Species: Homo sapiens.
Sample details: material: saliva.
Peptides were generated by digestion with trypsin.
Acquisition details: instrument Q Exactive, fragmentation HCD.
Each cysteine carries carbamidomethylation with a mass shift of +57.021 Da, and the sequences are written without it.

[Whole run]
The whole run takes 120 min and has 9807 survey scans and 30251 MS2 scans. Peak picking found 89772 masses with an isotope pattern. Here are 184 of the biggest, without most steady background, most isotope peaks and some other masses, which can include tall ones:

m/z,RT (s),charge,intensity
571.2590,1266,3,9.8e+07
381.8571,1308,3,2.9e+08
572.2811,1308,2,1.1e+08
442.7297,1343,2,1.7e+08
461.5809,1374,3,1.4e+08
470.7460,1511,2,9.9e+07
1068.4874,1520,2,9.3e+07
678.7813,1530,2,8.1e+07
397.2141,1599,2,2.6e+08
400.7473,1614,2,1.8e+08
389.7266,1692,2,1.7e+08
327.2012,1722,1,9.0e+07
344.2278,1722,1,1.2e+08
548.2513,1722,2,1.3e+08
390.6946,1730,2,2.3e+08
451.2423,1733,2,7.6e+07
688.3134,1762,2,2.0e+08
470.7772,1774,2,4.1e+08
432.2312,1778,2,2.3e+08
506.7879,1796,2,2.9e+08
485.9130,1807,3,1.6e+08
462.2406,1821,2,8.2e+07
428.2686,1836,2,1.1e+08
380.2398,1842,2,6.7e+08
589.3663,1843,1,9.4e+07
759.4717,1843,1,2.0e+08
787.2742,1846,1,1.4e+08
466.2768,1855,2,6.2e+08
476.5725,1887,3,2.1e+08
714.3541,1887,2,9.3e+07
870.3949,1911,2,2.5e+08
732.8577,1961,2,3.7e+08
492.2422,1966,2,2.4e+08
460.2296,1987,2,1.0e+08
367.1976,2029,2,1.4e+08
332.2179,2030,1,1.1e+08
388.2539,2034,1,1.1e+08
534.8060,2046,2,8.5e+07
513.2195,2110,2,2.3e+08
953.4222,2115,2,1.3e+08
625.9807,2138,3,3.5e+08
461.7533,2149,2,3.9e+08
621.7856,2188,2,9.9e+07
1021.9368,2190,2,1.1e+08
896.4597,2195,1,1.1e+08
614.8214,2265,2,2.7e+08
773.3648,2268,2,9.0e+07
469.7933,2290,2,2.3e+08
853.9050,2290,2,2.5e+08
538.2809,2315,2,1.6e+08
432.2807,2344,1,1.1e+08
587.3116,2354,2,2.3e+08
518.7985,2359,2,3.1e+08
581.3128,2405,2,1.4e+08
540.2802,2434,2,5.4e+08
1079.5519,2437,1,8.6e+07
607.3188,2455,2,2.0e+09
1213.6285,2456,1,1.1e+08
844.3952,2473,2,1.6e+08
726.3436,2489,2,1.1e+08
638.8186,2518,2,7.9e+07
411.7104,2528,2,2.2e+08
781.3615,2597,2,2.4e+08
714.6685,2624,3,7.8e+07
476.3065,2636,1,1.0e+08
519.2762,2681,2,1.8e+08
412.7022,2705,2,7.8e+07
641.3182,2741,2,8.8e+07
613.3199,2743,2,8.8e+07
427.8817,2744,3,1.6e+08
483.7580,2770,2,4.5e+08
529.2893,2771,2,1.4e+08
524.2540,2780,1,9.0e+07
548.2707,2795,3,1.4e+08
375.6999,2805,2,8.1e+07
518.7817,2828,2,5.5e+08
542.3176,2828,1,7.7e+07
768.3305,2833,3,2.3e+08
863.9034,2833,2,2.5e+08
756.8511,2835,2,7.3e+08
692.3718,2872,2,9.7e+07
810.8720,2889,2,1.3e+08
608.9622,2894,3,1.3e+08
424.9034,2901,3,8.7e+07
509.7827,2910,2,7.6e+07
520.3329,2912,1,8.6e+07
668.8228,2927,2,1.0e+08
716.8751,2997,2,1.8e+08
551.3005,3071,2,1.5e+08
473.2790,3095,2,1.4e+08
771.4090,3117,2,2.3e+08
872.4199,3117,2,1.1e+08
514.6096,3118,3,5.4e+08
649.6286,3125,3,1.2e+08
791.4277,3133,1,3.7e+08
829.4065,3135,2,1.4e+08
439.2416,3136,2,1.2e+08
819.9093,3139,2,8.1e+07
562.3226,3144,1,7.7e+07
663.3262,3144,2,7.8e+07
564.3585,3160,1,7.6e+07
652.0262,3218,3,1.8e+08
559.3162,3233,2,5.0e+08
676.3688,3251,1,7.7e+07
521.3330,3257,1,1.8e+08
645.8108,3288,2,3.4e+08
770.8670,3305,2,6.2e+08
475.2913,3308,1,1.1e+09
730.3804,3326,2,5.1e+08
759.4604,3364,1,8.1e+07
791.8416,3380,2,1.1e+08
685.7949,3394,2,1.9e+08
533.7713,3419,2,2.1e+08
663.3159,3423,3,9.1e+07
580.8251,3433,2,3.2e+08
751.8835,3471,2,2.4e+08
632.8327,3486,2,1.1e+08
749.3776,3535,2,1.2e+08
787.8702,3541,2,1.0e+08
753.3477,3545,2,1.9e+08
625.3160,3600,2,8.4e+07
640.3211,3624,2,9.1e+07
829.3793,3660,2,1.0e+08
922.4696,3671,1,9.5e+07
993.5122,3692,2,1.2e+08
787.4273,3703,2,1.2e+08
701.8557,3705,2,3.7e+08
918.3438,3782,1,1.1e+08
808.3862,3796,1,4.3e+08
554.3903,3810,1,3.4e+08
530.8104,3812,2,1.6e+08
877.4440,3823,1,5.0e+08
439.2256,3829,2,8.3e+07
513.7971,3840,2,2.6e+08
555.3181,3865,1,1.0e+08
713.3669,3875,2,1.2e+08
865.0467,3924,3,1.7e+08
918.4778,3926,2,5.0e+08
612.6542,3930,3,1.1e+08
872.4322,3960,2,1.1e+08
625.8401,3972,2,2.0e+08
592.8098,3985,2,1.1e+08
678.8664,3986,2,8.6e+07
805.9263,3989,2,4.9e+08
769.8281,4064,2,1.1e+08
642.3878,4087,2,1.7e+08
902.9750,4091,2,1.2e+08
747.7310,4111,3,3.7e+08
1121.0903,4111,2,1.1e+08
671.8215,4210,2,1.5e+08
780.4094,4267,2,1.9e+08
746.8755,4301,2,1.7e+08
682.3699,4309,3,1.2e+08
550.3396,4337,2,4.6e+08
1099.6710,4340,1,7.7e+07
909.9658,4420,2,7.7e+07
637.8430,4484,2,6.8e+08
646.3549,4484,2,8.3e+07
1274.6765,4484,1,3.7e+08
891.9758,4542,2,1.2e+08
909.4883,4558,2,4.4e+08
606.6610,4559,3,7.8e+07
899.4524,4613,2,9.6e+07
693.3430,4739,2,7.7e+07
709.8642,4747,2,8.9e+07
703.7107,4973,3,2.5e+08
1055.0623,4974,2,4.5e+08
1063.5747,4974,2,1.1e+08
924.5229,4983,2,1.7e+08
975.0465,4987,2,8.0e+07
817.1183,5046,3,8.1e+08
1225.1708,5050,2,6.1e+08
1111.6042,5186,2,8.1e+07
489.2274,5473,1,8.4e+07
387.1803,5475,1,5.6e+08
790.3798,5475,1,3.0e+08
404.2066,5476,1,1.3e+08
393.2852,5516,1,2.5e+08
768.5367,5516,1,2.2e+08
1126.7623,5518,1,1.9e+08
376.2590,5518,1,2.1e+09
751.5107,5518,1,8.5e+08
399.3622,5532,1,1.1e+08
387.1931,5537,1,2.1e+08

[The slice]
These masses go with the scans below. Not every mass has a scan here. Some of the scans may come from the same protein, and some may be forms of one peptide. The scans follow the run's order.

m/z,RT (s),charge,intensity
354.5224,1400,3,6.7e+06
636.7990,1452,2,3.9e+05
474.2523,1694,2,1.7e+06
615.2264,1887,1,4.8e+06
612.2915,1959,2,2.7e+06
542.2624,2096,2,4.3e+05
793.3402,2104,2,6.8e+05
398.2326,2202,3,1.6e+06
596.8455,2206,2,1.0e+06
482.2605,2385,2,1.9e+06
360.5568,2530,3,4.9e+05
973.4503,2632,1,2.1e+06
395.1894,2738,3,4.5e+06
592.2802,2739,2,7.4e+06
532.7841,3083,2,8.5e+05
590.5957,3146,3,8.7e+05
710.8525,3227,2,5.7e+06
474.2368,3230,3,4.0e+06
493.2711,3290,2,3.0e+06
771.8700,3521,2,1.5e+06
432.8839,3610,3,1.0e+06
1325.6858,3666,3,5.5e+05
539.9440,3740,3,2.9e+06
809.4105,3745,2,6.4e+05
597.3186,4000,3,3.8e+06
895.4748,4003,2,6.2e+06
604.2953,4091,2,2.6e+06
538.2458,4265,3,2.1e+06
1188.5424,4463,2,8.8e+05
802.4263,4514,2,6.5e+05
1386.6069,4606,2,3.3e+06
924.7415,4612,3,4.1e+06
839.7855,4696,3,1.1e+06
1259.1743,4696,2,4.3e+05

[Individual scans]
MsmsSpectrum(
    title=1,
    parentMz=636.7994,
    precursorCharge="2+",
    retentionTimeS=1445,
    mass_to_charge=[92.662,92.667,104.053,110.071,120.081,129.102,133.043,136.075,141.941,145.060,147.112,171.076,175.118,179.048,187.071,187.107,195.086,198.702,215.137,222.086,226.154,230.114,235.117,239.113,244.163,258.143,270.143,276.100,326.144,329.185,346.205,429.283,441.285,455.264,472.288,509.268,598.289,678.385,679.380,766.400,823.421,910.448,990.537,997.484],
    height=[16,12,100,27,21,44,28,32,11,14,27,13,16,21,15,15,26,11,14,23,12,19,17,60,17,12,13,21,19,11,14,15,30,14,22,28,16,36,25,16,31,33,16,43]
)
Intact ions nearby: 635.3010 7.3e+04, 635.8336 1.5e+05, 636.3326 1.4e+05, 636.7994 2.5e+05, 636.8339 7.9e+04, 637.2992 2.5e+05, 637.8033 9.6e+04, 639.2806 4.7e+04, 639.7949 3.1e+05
Ranking:
1) SGMSSGSGLYAQK, 99%
Ion assignments: 104.053 (imm M), 129.102 (y1-H2O), 136.075 (imm Y), 145.060 (b2), 147.112 (y1), 258.143 (y2-NH3), 276.100 (b3), 329.185 (y3-NH3), 346.205 (y3), 509.268 (y4), 679.380 (y6), 766.400 (y7), 823.421 (y8), 910.448 (y9), 997.484 (y10)

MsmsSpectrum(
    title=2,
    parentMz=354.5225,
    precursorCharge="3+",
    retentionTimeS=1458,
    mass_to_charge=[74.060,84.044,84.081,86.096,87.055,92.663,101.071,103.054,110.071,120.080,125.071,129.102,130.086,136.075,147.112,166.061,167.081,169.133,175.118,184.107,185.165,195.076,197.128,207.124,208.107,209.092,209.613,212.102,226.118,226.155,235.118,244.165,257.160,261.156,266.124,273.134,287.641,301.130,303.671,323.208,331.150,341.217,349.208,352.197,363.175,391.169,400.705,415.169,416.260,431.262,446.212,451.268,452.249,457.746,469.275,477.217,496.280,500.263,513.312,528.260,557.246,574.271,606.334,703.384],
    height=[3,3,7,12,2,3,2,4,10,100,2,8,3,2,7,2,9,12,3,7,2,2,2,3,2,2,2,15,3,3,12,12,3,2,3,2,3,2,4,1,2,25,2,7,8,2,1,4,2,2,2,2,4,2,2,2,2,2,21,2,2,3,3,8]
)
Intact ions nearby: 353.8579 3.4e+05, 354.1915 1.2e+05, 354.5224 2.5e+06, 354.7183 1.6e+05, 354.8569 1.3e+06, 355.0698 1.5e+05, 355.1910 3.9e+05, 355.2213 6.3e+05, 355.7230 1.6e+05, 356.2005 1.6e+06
Ranking:
1) FPNPHQPPK, 99%
Ion assignments: 74.060 (y1++), 84.044 (imm Q-NH3), 84.081 (imm K-NH3), 87.055 (imm N), 101.071 (imm Q), 110.071 (imm H), 120.080 (imm F), 129.102 (y1-H2O), 130.086 (y1-NH3), 147.112 (y1), 184.107 (PN-CO internal), 207.124 (PH-CO internal), 212.102 (PN internal), 226.118 (QP internal), 226.155 (y2-H2O), 235.118 (PH internal), 244.165 (y2), 266.124 (HQ internal), 303.671 (y5++), 323.208 (y3-H2O), 341.217 (y3), 352.197 (y6++), 363.175 (PHQ internal), 400.705 (y7-NH3++), 446.212 (PNPH internal), 451.268 (y4-H2O), 452.249 (y4-NH3), 457.746 (y8++), 469.275 (y4), 477.217 (NPHQ internal), 574.271 (PNPHQ internal), 606.334 (y5), 703.384 (y6)

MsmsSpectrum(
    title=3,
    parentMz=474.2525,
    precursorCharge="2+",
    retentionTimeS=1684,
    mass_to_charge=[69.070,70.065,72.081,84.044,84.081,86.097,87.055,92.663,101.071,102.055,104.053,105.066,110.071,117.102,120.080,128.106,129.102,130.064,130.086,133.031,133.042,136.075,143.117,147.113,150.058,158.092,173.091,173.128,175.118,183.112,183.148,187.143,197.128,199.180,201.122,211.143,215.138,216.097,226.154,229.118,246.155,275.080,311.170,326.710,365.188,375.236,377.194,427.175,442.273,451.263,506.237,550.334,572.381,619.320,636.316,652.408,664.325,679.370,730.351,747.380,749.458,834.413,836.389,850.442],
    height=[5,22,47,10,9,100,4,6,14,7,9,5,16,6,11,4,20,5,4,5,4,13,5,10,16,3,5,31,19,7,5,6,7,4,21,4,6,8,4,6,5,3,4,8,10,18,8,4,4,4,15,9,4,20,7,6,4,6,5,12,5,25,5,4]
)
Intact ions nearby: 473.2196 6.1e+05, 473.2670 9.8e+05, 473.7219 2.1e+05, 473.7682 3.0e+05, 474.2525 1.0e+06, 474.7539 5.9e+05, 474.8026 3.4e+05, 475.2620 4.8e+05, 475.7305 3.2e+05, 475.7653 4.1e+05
Ranking:
1) ISQLEMAR, 99%
Ion assignments: 84.044 (imm E-H2O), 86.097 (imm L/I), 101.071 (imm Q), 102.055 (imm E), 104.053 (imm M), 158.092 (y1-NH3), 173.128 (a2), 175.118 (y1), 183.112 (b2-H2O), 201.122 (b2), 216.097 (SQ internal), 246.155 (y2), 311.170 (b3-H2O), 365.188 (y6-H2O++), 377.194 (y3), 506.237 (y4), 619.320 (y5), 730.351 (y6-NH3), 747.380 (y6), 834.413 (y7)

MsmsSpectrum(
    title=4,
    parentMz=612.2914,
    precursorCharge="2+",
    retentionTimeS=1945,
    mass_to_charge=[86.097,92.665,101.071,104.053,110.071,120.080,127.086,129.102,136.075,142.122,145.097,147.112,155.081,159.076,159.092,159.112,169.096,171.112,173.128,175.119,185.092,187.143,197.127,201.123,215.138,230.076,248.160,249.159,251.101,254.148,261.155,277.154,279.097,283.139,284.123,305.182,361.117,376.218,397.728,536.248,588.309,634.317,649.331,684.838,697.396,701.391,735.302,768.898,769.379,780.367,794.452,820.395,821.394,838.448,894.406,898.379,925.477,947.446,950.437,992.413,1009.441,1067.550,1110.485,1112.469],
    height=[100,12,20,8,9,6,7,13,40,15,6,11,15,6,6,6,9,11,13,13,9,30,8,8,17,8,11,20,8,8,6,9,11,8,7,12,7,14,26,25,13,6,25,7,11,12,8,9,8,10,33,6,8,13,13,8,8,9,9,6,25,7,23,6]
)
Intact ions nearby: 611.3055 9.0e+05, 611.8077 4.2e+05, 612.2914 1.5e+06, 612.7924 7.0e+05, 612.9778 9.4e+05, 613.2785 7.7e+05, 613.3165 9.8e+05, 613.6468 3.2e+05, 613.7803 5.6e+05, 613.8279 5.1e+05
Ranking:
1) ITDNMLCAGTK, 99%
Ion assignments: 86.097 (imm L/I), 104.053 (imm M), 129.102 (y1-H2O), 147.112 (y1), 187.143 (a2), 197.127 (b2-H2O), 215.138 (b2), 248.160 (y2), 305.182 (y3), 361.117 (DNM internal), 376.218 (y4), 536.248 (y5), 649.331 (y6), 780.367 (y7), 894.406 (y8), 992.413 (y9-NH3), 1009.441 (y9), 1110.485 (y10)

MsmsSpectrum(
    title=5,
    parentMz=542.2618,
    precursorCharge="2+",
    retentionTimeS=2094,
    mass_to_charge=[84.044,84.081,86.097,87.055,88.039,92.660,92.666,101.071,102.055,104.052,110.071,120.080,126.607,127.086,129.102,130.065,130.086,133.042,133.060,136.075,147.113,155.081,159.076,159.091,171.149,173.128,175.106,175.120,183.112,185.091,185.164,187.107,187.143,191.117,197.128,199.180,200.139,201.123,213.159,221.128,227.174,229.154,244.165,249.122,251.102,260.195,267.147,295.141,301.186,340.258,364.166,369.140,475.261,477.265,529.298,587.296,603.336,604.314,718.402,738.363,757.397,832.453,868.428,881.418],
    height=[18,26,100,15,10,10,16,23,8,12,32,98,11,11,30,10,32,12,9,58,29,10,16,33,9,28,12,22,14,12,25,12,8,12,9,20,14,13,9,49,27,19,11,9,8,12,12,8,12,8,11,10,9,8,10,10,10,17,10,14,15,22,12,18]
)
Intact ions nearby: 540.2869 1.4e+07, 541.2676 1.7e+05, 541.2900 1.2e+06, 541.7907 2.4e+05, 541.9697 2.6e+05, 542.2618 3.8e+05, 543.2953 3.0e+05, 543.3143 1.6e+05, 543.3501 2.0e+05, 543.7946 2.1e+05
Ranking:
1) TTDYVDEIK, 75%
Ion assignments: 84.044 (imm E-H2O), 84.081 (imm K-NH3), 86.097 (imm L/I), 88.039 (imm D), 102.055 (imm E), 129.102 (y1-H2O), 130.086 (y1-NH3), 136.075 (imm Y), 147.113 (y1), 175.106 (a2), 185.091 (b2-H2O), 260.195 (y2), 603.336 (y5), 881.418 (y7)

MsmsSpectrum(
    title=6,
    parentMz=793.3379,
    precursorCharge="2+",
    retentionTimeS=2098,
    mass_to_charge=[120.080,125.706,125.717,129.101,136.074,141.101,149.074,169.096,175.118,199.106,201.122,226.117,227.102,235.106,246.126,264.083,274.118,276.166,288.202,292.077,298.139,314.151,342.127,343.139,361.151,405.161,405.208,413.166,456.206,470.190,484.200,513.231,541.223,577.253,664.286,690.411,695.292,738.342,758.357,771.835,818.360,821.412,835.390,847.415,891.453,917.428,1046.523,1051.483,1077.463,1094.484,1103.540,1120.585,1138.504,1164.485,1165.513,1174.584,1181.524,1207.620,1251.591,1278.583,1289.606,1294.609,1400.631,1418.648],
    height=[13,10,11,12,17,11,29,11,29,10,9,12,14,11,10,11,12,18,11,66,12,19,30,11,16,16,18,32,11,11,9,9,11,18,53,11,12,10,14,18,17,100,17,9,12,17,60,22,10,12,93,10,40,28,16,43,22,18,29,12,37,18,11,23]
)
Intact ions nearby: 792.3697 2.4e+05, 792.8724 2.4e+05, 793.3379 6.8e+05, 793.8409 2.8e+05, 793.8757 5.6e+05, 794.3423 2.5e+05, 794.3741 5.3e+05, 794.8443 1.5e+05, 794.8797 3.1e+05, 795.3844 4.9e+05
Ranking:
1) MCLSCVK(carb)SGDETR, 90%
Ion assignments: 175.118 (y1), 264.083 (a2), 276.166 (y2), 292.077 (b2), 361.151 (CLS internal), 405.161 (b3), 405.208 (y3), 577.253 (y5), 664.286 (y6), 818.360 (y7-NH3), 835.390 (y7), 917.428 (y8-NH3), 1077.463 (y9-NH3), 1094.484 (y9), 1164.485 (y10-NH3), 1181.524 (y10), 1294.609 (y11)

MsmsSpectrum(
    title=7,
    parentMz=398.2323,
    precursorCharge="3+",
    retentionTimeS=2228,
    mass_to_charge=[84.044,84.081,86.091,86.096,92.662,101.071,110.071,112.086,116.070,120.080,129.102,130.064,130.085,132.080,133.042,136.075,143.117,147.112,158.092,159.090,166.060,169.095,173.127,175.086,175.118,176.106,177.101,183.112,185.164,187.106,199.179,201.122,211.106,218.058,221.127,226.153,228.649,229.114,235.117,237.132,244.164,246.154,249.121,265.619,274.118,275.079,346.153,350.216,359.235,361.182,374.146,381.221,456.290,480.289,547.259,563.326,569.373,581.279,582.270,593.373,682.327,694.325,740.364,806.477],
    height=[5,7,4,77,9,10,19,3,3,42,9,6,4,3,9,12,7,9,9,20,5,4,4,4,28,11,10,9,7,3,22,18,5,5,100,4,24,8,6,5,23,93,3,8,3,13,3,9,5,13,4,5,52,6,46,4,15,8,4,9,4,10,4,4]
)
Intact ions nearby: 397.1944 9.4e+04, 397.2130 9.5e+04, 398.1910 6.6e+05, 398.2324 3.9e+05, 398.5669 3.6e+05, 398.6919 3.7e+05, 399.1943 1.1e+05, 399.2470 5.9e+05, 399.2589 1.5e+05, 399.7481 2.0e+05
Ranking:
1) LLCGGVLVHPK, 99%
Ion assignments: 84.081 (imm K-NH3), 86.096 (imm L/I), 110.071 (imm H), 129.102 (y1-H2O), 130.085 (y1-NH3), 133.042 (imm C(cam)), 147.112 (y1), 199.179 (a2), 226.153 (y2-H2O), 244.164 (y2), 381.221 (y3), 480.289 (y4), 593.373 (y5), 806.477 (y8)

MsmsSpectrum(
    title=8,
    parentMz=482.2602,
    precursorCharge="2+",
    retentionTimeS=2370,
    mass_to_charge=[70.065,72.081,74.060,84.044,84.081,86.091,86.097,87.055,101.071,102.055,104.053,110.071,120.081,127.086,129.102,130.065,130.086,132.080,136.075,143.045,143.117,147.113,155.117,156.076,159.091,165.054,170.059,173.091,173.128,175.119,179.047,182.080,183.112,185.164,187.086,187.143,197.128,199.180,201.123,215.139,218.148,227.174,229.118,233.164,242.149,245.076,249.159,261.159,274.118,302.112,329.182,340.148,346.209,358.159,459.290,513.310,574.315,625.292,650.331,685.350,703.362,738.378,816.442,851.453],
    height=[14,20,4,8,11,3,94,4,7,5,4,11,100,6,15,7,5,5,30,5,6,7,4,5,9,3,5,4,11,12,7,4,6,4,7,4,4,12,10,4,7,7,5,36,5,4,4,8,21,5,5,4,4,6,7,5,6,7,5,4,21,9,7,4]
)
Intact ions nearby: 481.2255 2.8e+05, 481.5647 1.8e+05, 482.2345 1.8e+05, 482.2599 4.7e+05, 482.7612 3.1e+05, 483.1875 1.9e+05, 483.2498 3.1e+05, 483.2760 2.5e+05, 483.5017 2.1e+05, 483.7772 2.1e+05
Ranking:
1) FLEDLQAK, 99%
Ion assignments: 84.044 (imm E-H2O), 84.081 (imm K-NH3), 86.097 (imm L/I), 101.071 (imm Q), 102.055 (imm E), 120.081 (imm F), 129.102 (y1-H2O), 130.086 (y1-NH3), 147.113 (y1), 201.123 (y2-NH3), 218.148 (y2), 229.118 (DL internal), 233.164 (a2), 242.149 (LQ internal), 245.076 (ED internal), 261.159 (b2), 329.182 (y3-NH3), 340.148 (LED-H2O internal), 346.209 (y3), 358.159 (LED internal), 459.290 (y4), 574.315 (y5), 685.350 (y6-H2O), 703.362 (y6), 816.442 (y7)

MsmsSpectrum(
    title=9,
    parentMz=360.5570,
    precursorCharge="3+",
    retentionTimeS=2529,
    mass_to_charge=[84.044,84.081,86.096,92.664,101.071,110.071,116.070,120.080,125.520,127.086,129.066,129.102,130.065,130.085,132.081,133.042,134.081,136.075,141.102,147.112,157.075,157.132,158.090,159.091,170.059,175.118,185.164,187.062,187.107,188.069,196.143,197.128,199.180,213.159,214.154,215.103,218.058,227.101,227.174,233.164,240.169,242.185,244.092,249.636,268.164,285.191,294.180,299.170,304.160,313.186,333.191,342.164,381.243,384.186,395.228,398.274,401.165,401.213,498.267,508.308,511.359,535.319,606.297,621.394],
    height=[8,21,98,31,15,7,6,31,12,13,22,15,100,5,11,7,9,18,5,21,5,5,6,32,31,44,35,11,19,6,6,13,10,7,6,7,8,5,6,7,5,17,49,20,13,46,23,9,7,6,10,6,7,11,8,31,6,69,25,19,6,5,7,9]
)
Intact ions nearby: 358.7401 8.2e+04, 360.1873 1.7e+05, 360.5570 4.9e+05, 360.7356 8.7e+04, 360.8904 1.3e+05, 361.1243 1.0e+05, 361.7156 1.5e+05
Ranking:
1) IK(carb)IIAPPER, 75%
2) (carb)-IKIIAPPER, 15%
Ion assignments (top candidate): 84.044 (imm E-H2O), 86.096 (imm L/I), 158.090 (y1-NH3), 175.118 (y1), 249.636 (y4++), 268.164 (b2-NH3), 285.191 (b2), 304.160 (y2), 384.186 (y3-NH3), 398.274 (b3), 401.213 (y3), 498.267 (y4), 511.359 (b4)

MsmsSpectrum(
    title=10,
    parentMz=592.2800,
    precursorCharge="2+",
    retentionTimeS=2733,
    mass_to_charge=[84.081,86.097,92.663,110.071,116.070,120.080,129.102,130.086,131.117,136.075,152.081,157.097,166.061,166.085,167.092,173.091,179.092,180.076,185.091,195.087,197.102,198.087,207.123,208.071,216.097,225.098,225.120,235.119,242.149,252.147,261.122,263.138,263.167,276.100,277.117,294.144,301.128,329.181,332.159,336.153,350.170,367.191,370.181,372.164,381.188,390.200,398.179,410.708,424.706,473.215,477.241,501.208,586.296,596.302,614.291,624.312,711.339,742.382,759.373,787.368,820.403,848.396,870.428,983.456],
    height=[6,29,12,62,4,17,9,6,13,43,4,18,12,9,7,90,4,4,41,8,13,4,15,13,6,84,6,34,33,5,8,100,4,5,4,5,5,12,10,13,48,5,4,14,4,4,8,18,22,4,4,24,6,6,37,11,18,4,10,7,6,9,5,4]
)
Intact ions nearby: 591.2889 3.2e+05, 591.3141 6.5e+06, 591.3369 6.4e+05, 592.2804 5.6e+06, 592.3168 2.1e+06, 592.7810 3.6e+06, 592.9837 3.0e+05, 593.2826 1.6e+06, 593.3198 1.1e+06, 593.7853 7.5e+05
Ranking:
1) SHFELPHYPG, 99%
Ion assignments: 86.097 (imm L/I), 110.071 (imm H), 120.080 (imm F), 136.075 (imm Y), 173.091 (y2), 197.102 (a2), 207.123 (PH-CO internal), 225.098 (b2), 235.119 (PH internal), 261.122 (YP internal), 277.117 (FE internal), 301.128 (HY internal), 336.153 (y3), 372.164 (b3), 390.200 (FEL internal), 398.179 (PHY internal), 424.706 (b7++), 473.215 (y4), 477.241 (ELPH internal), 501.208 (b4), 586.296 (a5), 614.291 (b5), 711.339 (b6), 820.403 (a7), 848.396 (b7)

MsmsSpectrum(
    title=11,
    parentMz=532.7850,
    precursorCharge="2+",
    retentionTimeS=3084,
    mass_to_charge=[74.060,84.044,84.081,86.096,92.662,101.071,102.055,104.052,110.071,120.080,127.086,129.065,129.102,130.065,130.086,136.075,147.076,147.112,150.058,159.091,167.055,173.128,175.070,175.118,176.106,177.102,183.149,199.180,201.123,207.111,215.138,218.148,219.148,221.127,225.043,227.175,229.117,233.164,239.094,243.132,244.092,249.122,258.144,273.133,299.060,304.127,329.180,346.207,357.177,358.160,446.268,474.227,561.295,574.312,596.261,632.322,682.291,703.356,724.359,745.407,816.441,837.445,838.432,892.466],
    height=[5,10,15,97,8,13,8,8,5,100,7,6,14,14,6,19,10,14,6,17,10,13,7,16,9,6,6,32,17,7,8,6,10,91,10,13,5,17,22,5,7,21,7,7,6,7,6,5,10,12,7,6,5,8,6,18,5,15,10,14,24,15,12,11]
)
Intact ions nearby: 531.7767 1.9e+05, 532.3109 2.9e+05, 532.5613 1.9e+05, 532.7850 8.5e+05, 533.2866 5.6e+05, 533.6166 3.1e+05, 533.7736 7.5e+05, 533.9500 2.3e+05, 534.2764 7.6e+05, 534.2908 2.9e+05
Relative to scan 8, the neutral mass is about 101.05 Da heavier. Shared peaks include that scan's y1, y2, y3, y5, y6 and y7.
Ranking:
1) TFLEDLQAK, 99%
Ion assignments: 74.060 (a1), 84.044 (imm E-H2O), 84.081 (imm K-NH3), 86.096 (imm L/I), 101.071 (imm Q), 102.055 (imm E), 120.080 (imm F), 129.102 (y1-H2O), 130.086 (y1-NH3), 147.112 (y1), 201.123 (y2-NH3), 215.138 (LE-CO internal), 218.148 (y2), 221.127 (a2), 229.117 (DL internal), 243.132 (LE internal), 249.122 (b2), 329.180 (y3-NH3), 346.207 (y3), 357.177 (DLQ internal), 358.160 (LED internal), 574.312 (y5), 703.356 (y6), 816.441 (y7)

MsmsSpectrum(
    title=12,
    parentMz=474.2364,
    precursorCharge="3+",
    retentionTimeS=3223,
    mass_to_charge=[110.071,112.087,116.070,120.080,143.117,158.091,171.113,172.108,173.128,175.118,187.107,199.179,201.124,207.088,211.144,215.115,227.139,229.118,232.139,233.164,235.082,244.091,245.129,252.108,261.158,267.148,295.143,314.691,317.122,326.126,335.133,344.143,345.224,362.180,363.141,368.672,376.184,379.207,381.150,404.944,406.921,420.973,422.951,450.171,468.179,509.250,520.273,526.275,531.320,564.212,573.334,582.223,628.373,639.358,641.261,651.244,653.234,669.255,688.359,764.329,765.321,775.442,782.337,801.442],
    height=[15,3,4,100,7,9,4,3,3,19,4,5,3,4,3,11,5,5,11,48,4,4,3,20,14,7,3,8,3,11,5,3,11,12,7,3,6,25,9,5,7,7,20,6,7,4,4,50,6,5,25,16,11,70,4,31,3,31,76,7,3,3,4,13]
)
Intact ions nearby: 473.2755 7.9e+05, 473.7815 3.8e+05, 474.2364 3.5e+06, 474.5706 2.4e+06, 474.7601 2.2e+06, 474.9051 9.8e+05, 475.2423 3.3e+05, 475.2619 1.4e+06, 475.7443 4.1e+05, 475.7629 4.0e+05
Ranking:
1) HNESNSILFFGR, 99%
Ion assignments: 110.071 (imm H), 112.087 (imm R-NH3), 120.080 (imm F), 158.091 (y1-NH3), 173.128 (SI-CO internal), 175.118 (y1), 201.124 (SI internal), 215.115 (y2-NH3), 232.139 (y2), 233.164 (LF-CO internal), 235.082 (b2-NH3), 244.091 (NE internal), 252.108 (b2), 261.158 (LF internal), 267.148 (FF-CO internal), 295.143 (FF internal), 326.126 (b6-H2O++), 335.133 (b6++), 362.180 (y3-NH3), 363.141 (b3-H2O), 379.207 (y3), 381.150 (b3), 450.171 (b4-H2O), 468.179 (b4), 509.250 (y4-NH3), 526.275 (y4), 564.212 (b5-H2O), 582.223 (b5), 639.358 (y5), 641.261 (a6), 651.244 (b6-H2O), 669.255 (b6), 764.329 (b7-H2O), 782.337 (b7)

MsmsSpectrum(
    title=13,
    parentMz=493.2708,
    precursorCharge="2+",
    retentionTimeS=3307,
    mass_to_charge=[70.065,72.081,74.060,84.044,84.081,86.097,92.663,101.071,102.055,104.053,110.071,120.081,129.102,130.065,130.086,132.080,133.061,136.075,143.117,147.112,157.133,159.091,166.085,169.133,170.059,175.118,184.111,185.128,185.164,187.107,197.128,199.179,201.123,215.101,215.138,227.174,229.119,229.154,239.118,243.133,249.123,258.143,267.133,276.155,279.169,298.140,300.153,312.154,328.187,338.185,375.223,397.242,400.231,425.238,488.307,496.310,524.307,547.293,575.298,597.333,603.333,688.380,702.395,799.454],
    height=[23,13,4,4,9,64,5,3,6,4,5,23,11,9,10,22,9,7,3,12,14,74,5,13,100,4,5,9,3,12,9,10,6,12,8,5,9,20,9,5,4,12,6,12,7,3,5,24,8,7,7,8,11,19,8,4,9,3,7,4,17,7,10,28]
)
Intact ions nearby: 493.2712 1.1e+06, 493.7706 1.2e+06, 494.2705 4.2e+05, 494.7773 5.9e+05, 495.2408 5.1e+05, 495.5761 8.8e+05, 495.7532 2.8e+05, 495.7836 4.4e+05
Ranking:
1) WPVDLVEK, 99%
Ion assignments: 70.065 (imm P), 72.081 (imm V), 84.044 (imm E-H2O), 84.081 (imm K-NH3), 86.097 (imm L/I), 102.055 (imm E), 129.102 (y1-H2O), 130.086 (y1-NH3), 147.112 (y1), 159.091 (imm W), 258.143 (y2-H2O), 276.155 (y2), 312.154 (PVD internal), 328.187 (VDL internal), 375.223 (y3), 400.231 (y7++), 425.238 (PVDL internal), 488.307 (y4), 524.307 (PVDLV internal), 603.333 (y5), 702.395 (y6), 799.454 (y7)

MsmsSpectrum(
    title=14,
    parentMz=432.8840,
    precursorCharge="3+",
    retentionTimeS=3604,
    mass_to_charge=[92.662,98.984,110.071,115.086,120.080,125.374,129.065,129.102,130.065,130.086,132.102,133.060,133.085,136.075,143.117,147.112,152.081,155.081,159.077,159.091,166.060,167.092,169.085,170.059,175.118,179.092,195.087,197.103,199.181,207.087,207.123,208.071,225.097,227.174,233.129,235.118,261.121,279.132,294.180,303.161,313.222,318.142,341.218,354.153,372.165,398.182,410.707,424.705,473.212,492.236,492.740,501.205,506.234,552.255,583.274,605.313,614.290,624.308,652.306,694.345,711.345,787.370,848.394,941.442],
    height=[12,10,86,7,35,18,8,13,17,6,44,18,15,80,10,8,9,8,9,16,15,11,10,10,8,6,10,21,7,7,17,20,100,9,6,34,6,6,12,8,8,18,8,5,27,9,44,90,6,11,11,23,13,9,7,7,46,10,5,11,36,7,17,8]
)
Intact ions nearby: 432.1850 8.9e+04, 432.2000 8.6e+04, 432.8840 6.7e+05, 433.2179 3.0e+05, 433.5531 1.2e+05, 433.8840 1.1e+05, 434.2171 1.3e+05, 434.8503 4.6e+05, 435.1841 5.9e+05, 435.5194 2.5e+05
Against scan 10, the neutral mass is about 113.08 Da heavier. Recurring here: that scan's b2, b3, b4, b5, b6, b7 and b7++.
Ranking:
1) SHFELPHYPGL, 99%
Ion assignments: 110.071 (imm H), 120.080 (imm F), 132.102 (y1), 136.075 (imm Y), 155.081 (PG internal), 197.103 (a2), 207.087 (b2-H2O), 207.123 (PH-CO internal), 225.097 (b2), 233.129 (YP-CO internal), 235.118 (PH internal), 261.121 (YP internal), 318.142 (YPG internal), 354.153 (b3-H2O), 372.165 (b3), 398.182 (PHY internal), 424.705 (b7++), 473.212 (a4), 501.205 (b4), 506.234 (b8++), 552.255 (PHYPG internal), 583.274 (b10++), 605.313 (y10++), 614.290 (b5), 711.345 (b6), 848.394 (b7)

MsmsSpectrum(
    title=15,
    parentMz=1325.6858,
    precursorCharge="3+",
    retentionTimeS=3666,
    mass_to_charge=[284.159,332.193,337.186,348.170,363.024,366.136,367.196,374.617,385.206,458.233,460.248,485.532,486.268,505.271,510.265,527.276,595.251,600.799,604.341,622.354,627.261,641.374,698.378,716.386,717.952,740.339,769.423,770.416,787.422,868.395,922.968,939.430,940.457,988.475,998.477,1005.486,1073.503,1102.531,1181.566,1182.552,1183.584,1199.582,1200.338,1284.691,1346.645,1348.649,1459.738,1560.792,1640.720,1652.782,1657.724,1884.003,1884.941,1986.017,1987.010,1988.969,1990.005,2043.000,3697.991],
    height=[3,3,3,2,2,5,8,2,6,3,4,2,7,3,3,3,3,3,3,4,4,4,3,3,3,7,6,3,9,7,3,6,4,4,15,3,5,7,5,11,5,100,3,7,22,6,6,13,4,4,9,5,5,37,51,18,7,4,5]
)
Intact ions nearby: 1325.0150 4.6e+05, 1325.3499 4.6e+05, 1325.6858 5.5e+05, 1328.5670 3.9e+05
Ranking: none found

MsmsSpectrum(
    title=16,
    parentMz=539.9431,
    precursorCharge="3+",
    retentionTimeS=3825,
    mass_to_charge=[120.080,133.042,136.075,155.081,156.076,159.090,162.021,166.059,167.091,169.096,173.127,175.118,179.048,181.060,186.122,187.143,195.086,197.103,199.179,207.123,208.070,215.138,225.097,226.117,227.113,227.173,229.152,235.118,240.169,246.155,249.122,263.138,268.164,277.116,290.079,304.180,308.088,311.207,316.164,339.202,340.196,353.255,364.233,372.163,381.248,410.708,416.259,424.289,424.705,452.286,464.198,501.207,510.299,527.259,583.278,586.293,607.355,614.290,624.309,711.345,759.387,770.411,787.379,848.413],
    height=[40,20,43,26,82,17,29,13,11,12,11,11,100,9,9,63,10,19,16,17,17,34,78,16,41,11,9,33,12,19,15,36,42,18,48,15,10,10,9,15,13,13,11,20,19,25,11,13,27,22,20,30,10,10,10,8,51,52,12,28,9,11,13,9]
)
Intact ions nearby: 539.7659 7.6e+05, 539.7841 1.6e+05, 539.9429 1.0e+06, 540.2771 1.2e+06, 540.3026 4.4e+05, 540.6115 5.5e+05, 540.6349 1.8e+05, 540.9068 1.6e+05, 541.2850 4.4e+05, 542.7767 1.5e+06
Against scan 14, the neutral mass is about 321.18 Da heavier. The peaks in common include that scan's b2, b3, b4, b5, b6, b7++ and b10++.
Ranking:
1) SHFELPHYPGLLAH, 99%
Ion assignments: 120.080 (imm F), 136.075 (imm Y), 156.076 (y1), 197.103 (a2), 225.097 (b2), 227.113 (y2), 268.164 (PGL internal), 304.180 (y6++), 340.196 (y3), 372.163 (b3), 381.248 (PGLL internal), 424.705 (b7++), 452.286 (PGLLA internal), 501.207 (b4), 510.299 (y5), 527.259 (HFEL internal), 583.278 (b10++), 586.293 (a5), 607.355 (y6), 614.290 (b5), 711.345 (b6), 770.411 (y7)

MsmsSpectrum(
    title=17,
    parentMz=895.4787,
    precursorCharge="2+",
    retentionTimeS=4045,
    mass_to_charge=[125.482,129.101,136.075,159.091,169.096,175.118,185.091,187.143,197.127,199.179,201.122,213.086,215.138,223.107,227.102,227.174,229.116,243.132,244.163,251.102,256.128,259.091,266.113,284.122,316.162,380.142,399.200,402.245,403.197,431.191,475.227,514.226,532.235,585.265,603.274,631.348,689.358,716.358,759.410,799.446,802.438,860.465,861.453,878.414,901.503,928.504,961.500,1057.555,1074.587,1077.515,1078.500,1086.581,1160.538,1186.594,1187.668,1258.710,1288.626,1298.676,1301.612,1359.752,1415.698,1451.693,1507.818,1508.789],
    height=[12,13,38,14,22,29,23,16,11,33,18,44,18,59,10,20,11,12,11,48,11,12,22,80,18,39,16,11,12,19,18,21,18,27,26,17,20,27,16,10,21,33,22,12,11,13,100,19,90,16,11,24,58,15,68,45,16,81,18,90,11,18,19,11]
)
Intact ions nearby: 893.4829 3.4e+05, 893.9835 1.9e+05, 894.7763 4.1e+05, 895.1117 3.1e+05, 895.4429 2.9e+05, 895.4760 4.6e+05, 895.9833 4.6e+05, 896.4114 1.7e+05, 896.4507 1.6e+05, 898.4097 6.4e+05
Ranking:
1) DPAFTALLTTQTQVQR, 99%
Ion assignments: 169.096 (PA internal), 175.118 (y1), 185.091 (a2), 187.143 (LT-CO internal), 197.127 (LT-H2O internal), 199.179 (LL-CO internal), 213.086 (b2), 215.138 (LT internal), 227.174 (LL internal), 256.128 (a3), 266.113 (b3-H2O), 284.122 (b3), 316.162 (PAF internal), 402.245 (y3), 403.197 (a4), 431.191 (b4), 514.226 (b5-H2O), 532.235 (b5), 585.265 (b6-H2O), 603.274 (b6), 631.348 (y5), 716.358 (b7), 759.410 (y6), 961.500 (y8), 1057.555 (y9-NH3), 1074.587 (y9), 1187.668 (y10), 1258.710 (y11), 1359.752 (y12)

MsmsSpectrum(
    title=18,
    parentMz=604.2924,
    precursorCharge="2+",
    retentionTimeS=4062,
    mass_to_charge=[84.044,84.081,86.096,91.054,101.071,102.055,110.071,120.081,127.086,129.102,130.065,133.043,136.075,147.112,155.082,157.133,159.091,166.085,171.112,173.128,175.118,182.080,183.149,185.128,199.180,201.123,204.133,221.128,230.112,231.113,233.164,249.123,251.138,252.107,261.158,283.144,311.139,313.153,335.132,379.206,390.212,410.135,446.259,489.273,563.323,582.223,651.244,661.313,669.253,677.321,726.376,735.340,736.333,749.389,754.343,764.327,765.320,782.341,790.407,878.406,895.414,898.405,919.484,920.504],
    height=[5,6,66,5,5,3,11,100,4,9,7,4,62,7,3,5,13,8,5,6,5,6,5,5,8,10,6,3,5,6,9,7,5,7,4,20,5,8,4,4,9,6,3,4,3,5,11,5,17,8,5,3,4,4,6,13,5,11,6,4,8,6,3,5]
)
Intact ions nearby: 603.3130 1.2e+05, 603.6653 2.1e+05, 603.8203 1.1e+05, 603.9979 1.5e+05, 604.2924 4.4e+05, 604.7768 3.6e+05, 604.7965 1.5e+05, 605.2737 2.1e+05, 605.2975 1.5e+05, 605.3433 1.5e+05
Relative to scan 12, the neutral mass is about 213.12 Da lighter. Recurring here: scan 12's b2, b5, b6, b6++ and b7. Moved by the same mass: that scan's y3 to 166.085 (y1 here), y4 to 313.153 (y2 here).
Ranking:
1) HNESNSILFF, 99%
Ion assignments: 84.044 (imm E-H2O), 86.096 (imm L/I), 102.055 (imm E), 110.071 (imm H), 120.081 (imm F), 166.085 (y1), 173.128 (SI-CO internal), 201.123 (SI internal), 233.164 (LF-CO internal), 252.107 (b2), 261.158 (LF internal), 313.153 (y2), 335.132 (b6++), 582.223 (b5), 651.244 (b6-H2O), 669.253 (b6), 754.343 (a7), 764.327 (b7-H2O), 765.320 (b7-NH3), 782.341 (b7), 878.406 (b8-NH3), 895.414 (b8)

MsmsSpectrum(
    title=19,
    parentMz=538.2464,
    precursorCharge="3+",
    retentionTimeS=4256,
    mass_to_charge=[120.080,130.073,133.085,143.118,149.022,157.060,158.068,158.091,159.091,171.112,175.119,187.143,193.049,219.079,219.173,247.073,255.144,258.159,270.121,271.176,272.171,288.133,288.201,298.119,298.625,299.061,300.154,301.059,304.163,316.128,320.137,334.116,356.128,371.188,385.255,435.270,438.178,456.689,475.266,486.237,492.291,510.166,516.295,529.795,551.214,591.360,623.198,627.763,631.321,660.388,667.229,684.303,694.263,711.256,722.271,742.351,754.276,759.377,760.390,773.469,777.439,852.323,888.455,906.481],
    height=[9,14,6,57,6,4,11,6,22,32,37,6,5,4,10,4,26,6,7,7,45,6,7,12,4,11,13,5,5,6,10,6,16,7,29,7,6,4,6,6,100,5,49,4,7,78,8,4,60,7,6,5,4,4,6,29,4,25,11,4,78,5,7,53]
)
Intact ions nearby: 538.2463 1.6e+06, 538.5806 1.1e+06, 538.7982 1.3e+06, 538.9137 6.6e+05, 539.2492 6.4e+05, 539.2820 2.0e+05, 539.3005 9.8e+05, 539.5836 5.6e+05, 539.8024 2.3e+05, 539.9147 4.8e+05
Ranking: no confident match
Some peaks fit a peptide that may have been co-isolated: GLEWVGFIR, charge 2, m/z 538.80; its peaks: 171.112 (b2), 175.119 (y1), 288.201 (y2), 300.154 (b3), 435.270 (y3), 486.237 (b4), 492.291 (y4), 591.360 (y5), 777.439 (y6), 906.481 (y7)

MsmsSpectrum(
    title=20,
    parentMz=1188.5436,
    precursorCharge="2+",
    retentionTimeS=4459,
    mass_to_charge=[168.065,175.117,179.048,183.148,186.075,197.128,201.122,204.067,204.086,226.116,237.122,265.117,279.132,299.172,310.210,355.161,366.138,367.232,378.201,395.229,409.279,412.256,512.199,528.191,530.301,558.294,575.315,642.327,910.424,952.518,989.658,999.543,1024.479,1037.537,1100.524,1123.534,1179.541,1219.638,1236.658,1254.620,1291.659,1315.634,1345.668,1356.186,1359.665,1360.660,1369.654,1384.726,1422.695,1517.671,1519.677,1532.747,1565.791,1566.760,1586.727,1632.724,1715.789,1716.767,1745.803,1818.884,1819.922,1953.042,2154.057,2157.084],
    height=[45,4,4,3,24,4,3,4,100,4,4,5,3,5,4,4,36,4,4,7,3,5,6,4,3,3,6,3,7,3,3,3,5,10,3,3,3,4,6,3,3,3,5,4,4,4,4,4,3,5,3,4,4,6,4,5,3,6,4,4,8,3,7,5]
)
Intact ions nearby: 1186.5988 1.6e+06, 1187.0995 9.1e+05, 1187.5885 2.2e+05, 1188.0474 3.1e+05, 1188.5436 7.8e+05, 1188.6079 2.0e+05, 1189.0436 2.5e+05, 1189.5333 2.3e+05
Ranking: no reliable match

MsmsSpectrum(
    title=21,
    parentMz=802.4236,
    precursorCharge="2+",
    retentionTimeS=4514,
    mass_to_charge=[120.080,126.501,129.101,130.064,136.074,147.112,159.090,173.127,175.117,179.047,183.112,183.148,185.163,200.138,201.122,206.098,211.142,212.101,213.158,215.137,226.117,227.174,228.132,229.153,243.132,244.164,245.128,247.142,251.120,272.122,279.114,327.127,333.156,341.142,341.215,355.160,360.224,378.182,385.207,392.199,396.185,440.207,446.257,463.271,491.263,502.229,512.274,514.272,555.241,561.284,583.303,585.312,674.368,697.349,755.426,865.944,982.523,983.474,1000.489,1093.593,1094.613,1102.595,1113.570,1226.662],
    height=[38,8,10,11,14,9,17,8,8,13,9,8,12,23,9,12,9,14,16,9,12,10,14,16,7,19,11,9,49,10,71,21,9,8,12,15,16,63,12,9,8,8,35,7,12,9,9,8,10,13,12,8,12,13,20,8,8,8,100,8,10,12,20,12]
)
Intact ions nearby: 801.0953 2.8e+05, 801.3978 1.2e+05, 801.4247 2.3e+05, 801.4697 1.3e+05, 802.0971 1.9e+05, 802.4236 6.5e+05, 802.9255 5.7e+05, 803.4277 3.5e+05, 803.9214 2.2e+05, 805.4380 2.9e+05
Ranking:
1) MFVLLPNDIDGLEK, 99%
Ion assignments: 120.080 (imm F), 129.101 (y1-H2O), 147.112 (y1), 183.148 (LP-CO internal), 185.163 (VL-CO internal), 211.142 (LP internal), 212.101 (PN internal), 213.158 (VL internal), 215.137 (LE-CO internal), 227.174 (LL internal), 243.132 (LE internal), 247.142 (FV internal), 251.120 (a2), 279.114 (b2), 327.127 (PND internal), 360.224 (FVL internal), 378.182 (b3), 440.207 (LPND internal), 446.257 (y4), 463.271 (a4), 491.263 (b4), 555.241 (PNDID internal), 561.284 (y5), 674.368 (y6), 1000.489 (y9), 1113.570 (y10), 1226.662 (y11)

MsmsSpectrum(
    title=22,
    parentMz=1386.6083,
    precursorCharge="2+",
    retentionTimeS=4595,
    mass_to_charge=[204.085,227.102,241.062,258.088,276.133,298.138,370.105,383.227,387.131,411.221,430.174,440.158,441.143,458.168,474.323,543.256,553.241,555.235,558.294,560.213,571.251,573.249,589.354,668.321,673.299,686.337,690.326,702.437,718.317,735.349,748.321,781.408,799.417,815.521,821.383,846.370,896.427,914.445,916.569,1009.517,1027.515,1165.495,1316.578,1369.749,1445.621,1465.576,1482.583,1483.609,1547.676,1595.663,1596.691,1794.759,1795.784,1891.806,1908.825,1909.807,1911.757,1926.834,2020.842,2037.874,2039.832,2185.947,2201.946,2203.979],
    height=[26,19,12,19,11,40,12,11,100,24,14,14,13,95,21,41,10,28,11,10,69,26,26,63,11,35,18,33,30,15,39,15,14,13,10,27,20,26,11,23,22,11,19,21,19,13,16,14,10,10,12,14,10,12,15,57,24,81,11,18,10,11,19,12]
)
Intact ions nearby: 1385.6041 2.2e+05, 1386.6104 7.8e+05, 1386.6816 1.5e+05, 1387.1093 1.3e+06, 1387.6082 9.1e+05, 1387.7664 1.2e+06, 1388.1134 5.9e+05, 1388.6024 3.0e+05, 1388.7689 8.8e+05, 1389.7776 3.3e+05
Ranking:
1) CPEALFQPSFLGMESCGIHETTFN, 90%
Ion assignments: 227.102 (PE internal), 258.088 (b2), 276.133 (FQ internal), 298.138 (PEA internal), 387.131 (b3), 411.221 (PEAL internal), 430.174 (a4), 440.158 (b4-H2O), 458.168 (b4), 543.256 (a5), 553.241 (b5-H2O), 571.251 (b5), 690.326 (a6), 718.317 (b6), 748.321 (y6), 846.370 (b7), 1165.495 (y10), 1465.576 (y13-NH3), 1482.583 (y13), 1595.663 (y14), 1908.825 (y17-H2O), 1909.807 (y17-NH3), 1926.834 (y17), 2037.874 (y18-NH3), 2201.946 (y19)

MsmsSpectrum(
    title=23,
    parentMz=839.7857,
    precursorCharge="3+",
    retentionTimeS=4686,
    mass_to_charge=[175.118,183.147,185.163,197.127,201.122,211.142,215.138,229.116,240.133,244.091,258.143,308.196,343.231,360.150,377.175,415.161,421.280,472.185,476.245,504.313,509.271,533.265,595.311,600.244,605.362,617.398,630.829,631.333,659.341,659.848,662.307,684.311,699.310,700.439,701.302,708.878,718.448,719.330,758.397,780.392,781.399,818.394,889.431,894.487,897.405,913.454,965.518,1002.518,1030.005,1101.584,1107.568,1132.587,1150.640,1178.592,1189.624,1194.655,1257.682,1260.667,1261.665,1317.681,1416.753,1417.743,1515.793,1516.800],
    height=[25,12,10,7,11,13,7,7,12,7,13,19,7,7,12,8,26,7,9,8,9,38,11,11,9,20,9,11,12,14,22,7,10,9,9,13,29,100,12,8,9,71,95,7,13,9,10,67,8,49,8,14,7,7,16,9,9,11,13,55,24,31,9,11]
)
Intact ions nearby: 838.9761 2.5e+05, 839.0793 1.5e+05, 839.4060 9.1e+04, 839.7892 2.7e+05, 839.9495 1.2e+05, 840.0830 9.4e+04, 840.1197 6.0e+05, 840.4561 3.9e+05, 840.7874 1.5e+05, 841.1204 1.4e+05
Ranking:
1) LPPLPVTPGMEGAGVVIAVGEGVSDR, 95%
Ion assignments: 175.118 (y1), 183.147 (a2), 197.127 (PV internal), 201.122 (VT internal), 211.142 (b2), 244.091 (GEG internal), 308.196 (b3), 360.150 (y3-NH3), 377.175 (y3), 415.161 (PGME internal), 421.280 (b4), 472.185 (PGMEG internal), 476.245 (y4), 504.313 (PPLPV internal), 533.265 (y5), 605.362 (PPLPVT internal), 617.398 (b6), 662.307 (y6), 700.439 (b7-H2O), 718.448 (b7), 719.330 (y7), 818.394 (y8), 889.431 (y9), 1002.518 (y10), 1101.584 (y11), 1189.624 (b12), 1257.682 (y13), 1260.667 (b13), 1261.665 (b13 13C), 1317.681 (b14), 1416.753 (b15)

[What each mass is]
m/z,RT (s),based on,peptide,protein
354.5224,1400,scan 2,FPNPHQPPK,MUC7
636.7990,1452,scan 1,SGMSSGSGLYAQK,SERPINB13
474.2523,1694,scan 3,ISQLEMAR,MSN
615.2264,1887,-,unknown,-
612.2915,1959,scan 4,ITDNMLCAGTK,KLK13
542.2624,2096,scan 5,TTDYVDEIK (uncertain),"VAT1, if the peptide is right"
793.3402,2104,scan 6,MCLSCVK(carb)SGDETR,IL1RN
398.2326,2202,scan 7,LLCGGVLVHPK,KLK13
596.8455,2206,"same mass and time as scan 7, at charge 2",LLCGGVLVHPK,KLK13
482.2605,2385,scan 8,FLEDLQAK,SERPINB13
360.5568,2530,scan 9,IK(carb)IIAPPER (site uncertain),ACTG1 (or a close relative)
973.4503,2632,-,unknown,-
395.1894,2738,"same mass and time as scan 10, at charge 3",SHFELPHYPG,MUC7
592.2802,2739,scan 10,SHFELPHYPG,MUC7
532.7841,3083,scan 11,TFLEDLQAK,SERPINB13
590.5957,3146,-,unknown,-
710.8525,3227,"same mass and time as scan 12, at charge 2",HNESNSILFFGR,SERPINB13
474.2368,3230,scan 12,HNESNSILFFGR,SERPINB13
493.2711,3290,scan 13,WPVDLVEK,PYGL
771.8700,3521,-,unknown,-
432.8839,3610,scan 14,SHFELPHYPGL,MUC7
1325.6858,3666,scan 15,unknown,-
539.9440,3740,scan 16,SHFELPHYPGLLAH,MUC7
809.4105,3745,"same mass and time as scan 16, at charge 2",SHFELPHYPGLLAH,MUC7
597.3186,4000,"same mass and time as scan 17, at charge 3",DPAFTALLTTQTQVQR,CRISP3
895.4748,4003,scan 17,DPAFTALLTTQTQVQR,CRISP3
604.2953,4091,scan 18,HNESNSILFF,SERPINB13
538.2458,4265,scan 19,unknown,-
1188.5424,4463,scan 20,unknown,-
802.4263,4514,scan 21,MFVLLPNDIDGLEK,SERPINB13
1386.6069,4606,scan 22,CPEALFQPSFLGMESCGIHETTFN,ACTG1 (or a close relative)
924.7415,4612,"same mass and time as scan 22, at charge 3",CPEALFQPSFLGMESCGIHETTFN,ACTG1 (or a close relative)
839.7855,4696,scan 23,LPPLPVTPGMEGAGVVIAVGEGVSDR,VAT1
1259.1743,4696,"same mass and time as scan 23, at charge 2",LPPLPVTPGMEGAGVVIAVGEGVSDR,VAT1

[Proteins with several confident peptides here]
- Scans 1, 8, 11, 12, 18 and 21: 6 peptides of Serpin B13 (SERPINB13, Q9UIV8). These scans cover residues 223-231, 244-257, 317-329 and 376-387 of its 391 residues.
- Scans 2, 10, 14 and 16: 4 peptides of Mucin-7 (MUC7, Q8TAX7). These scans cover residues 41-54 and 84-92 of its 377 residues.
- Scans 4 and 7: 2 peptides of Kallikrein-13 (KLK13, Q9UKR3). These scans cover residues 59-69 and 197-207 of its 277 residues.
- Scans 9 and 22: 2 peptides of Actin, cytoplasmic 2 (ACTG1, P63261). These scans cover residues 257-280 and 327-335 of its 375 residues. Each could also come from a close relative.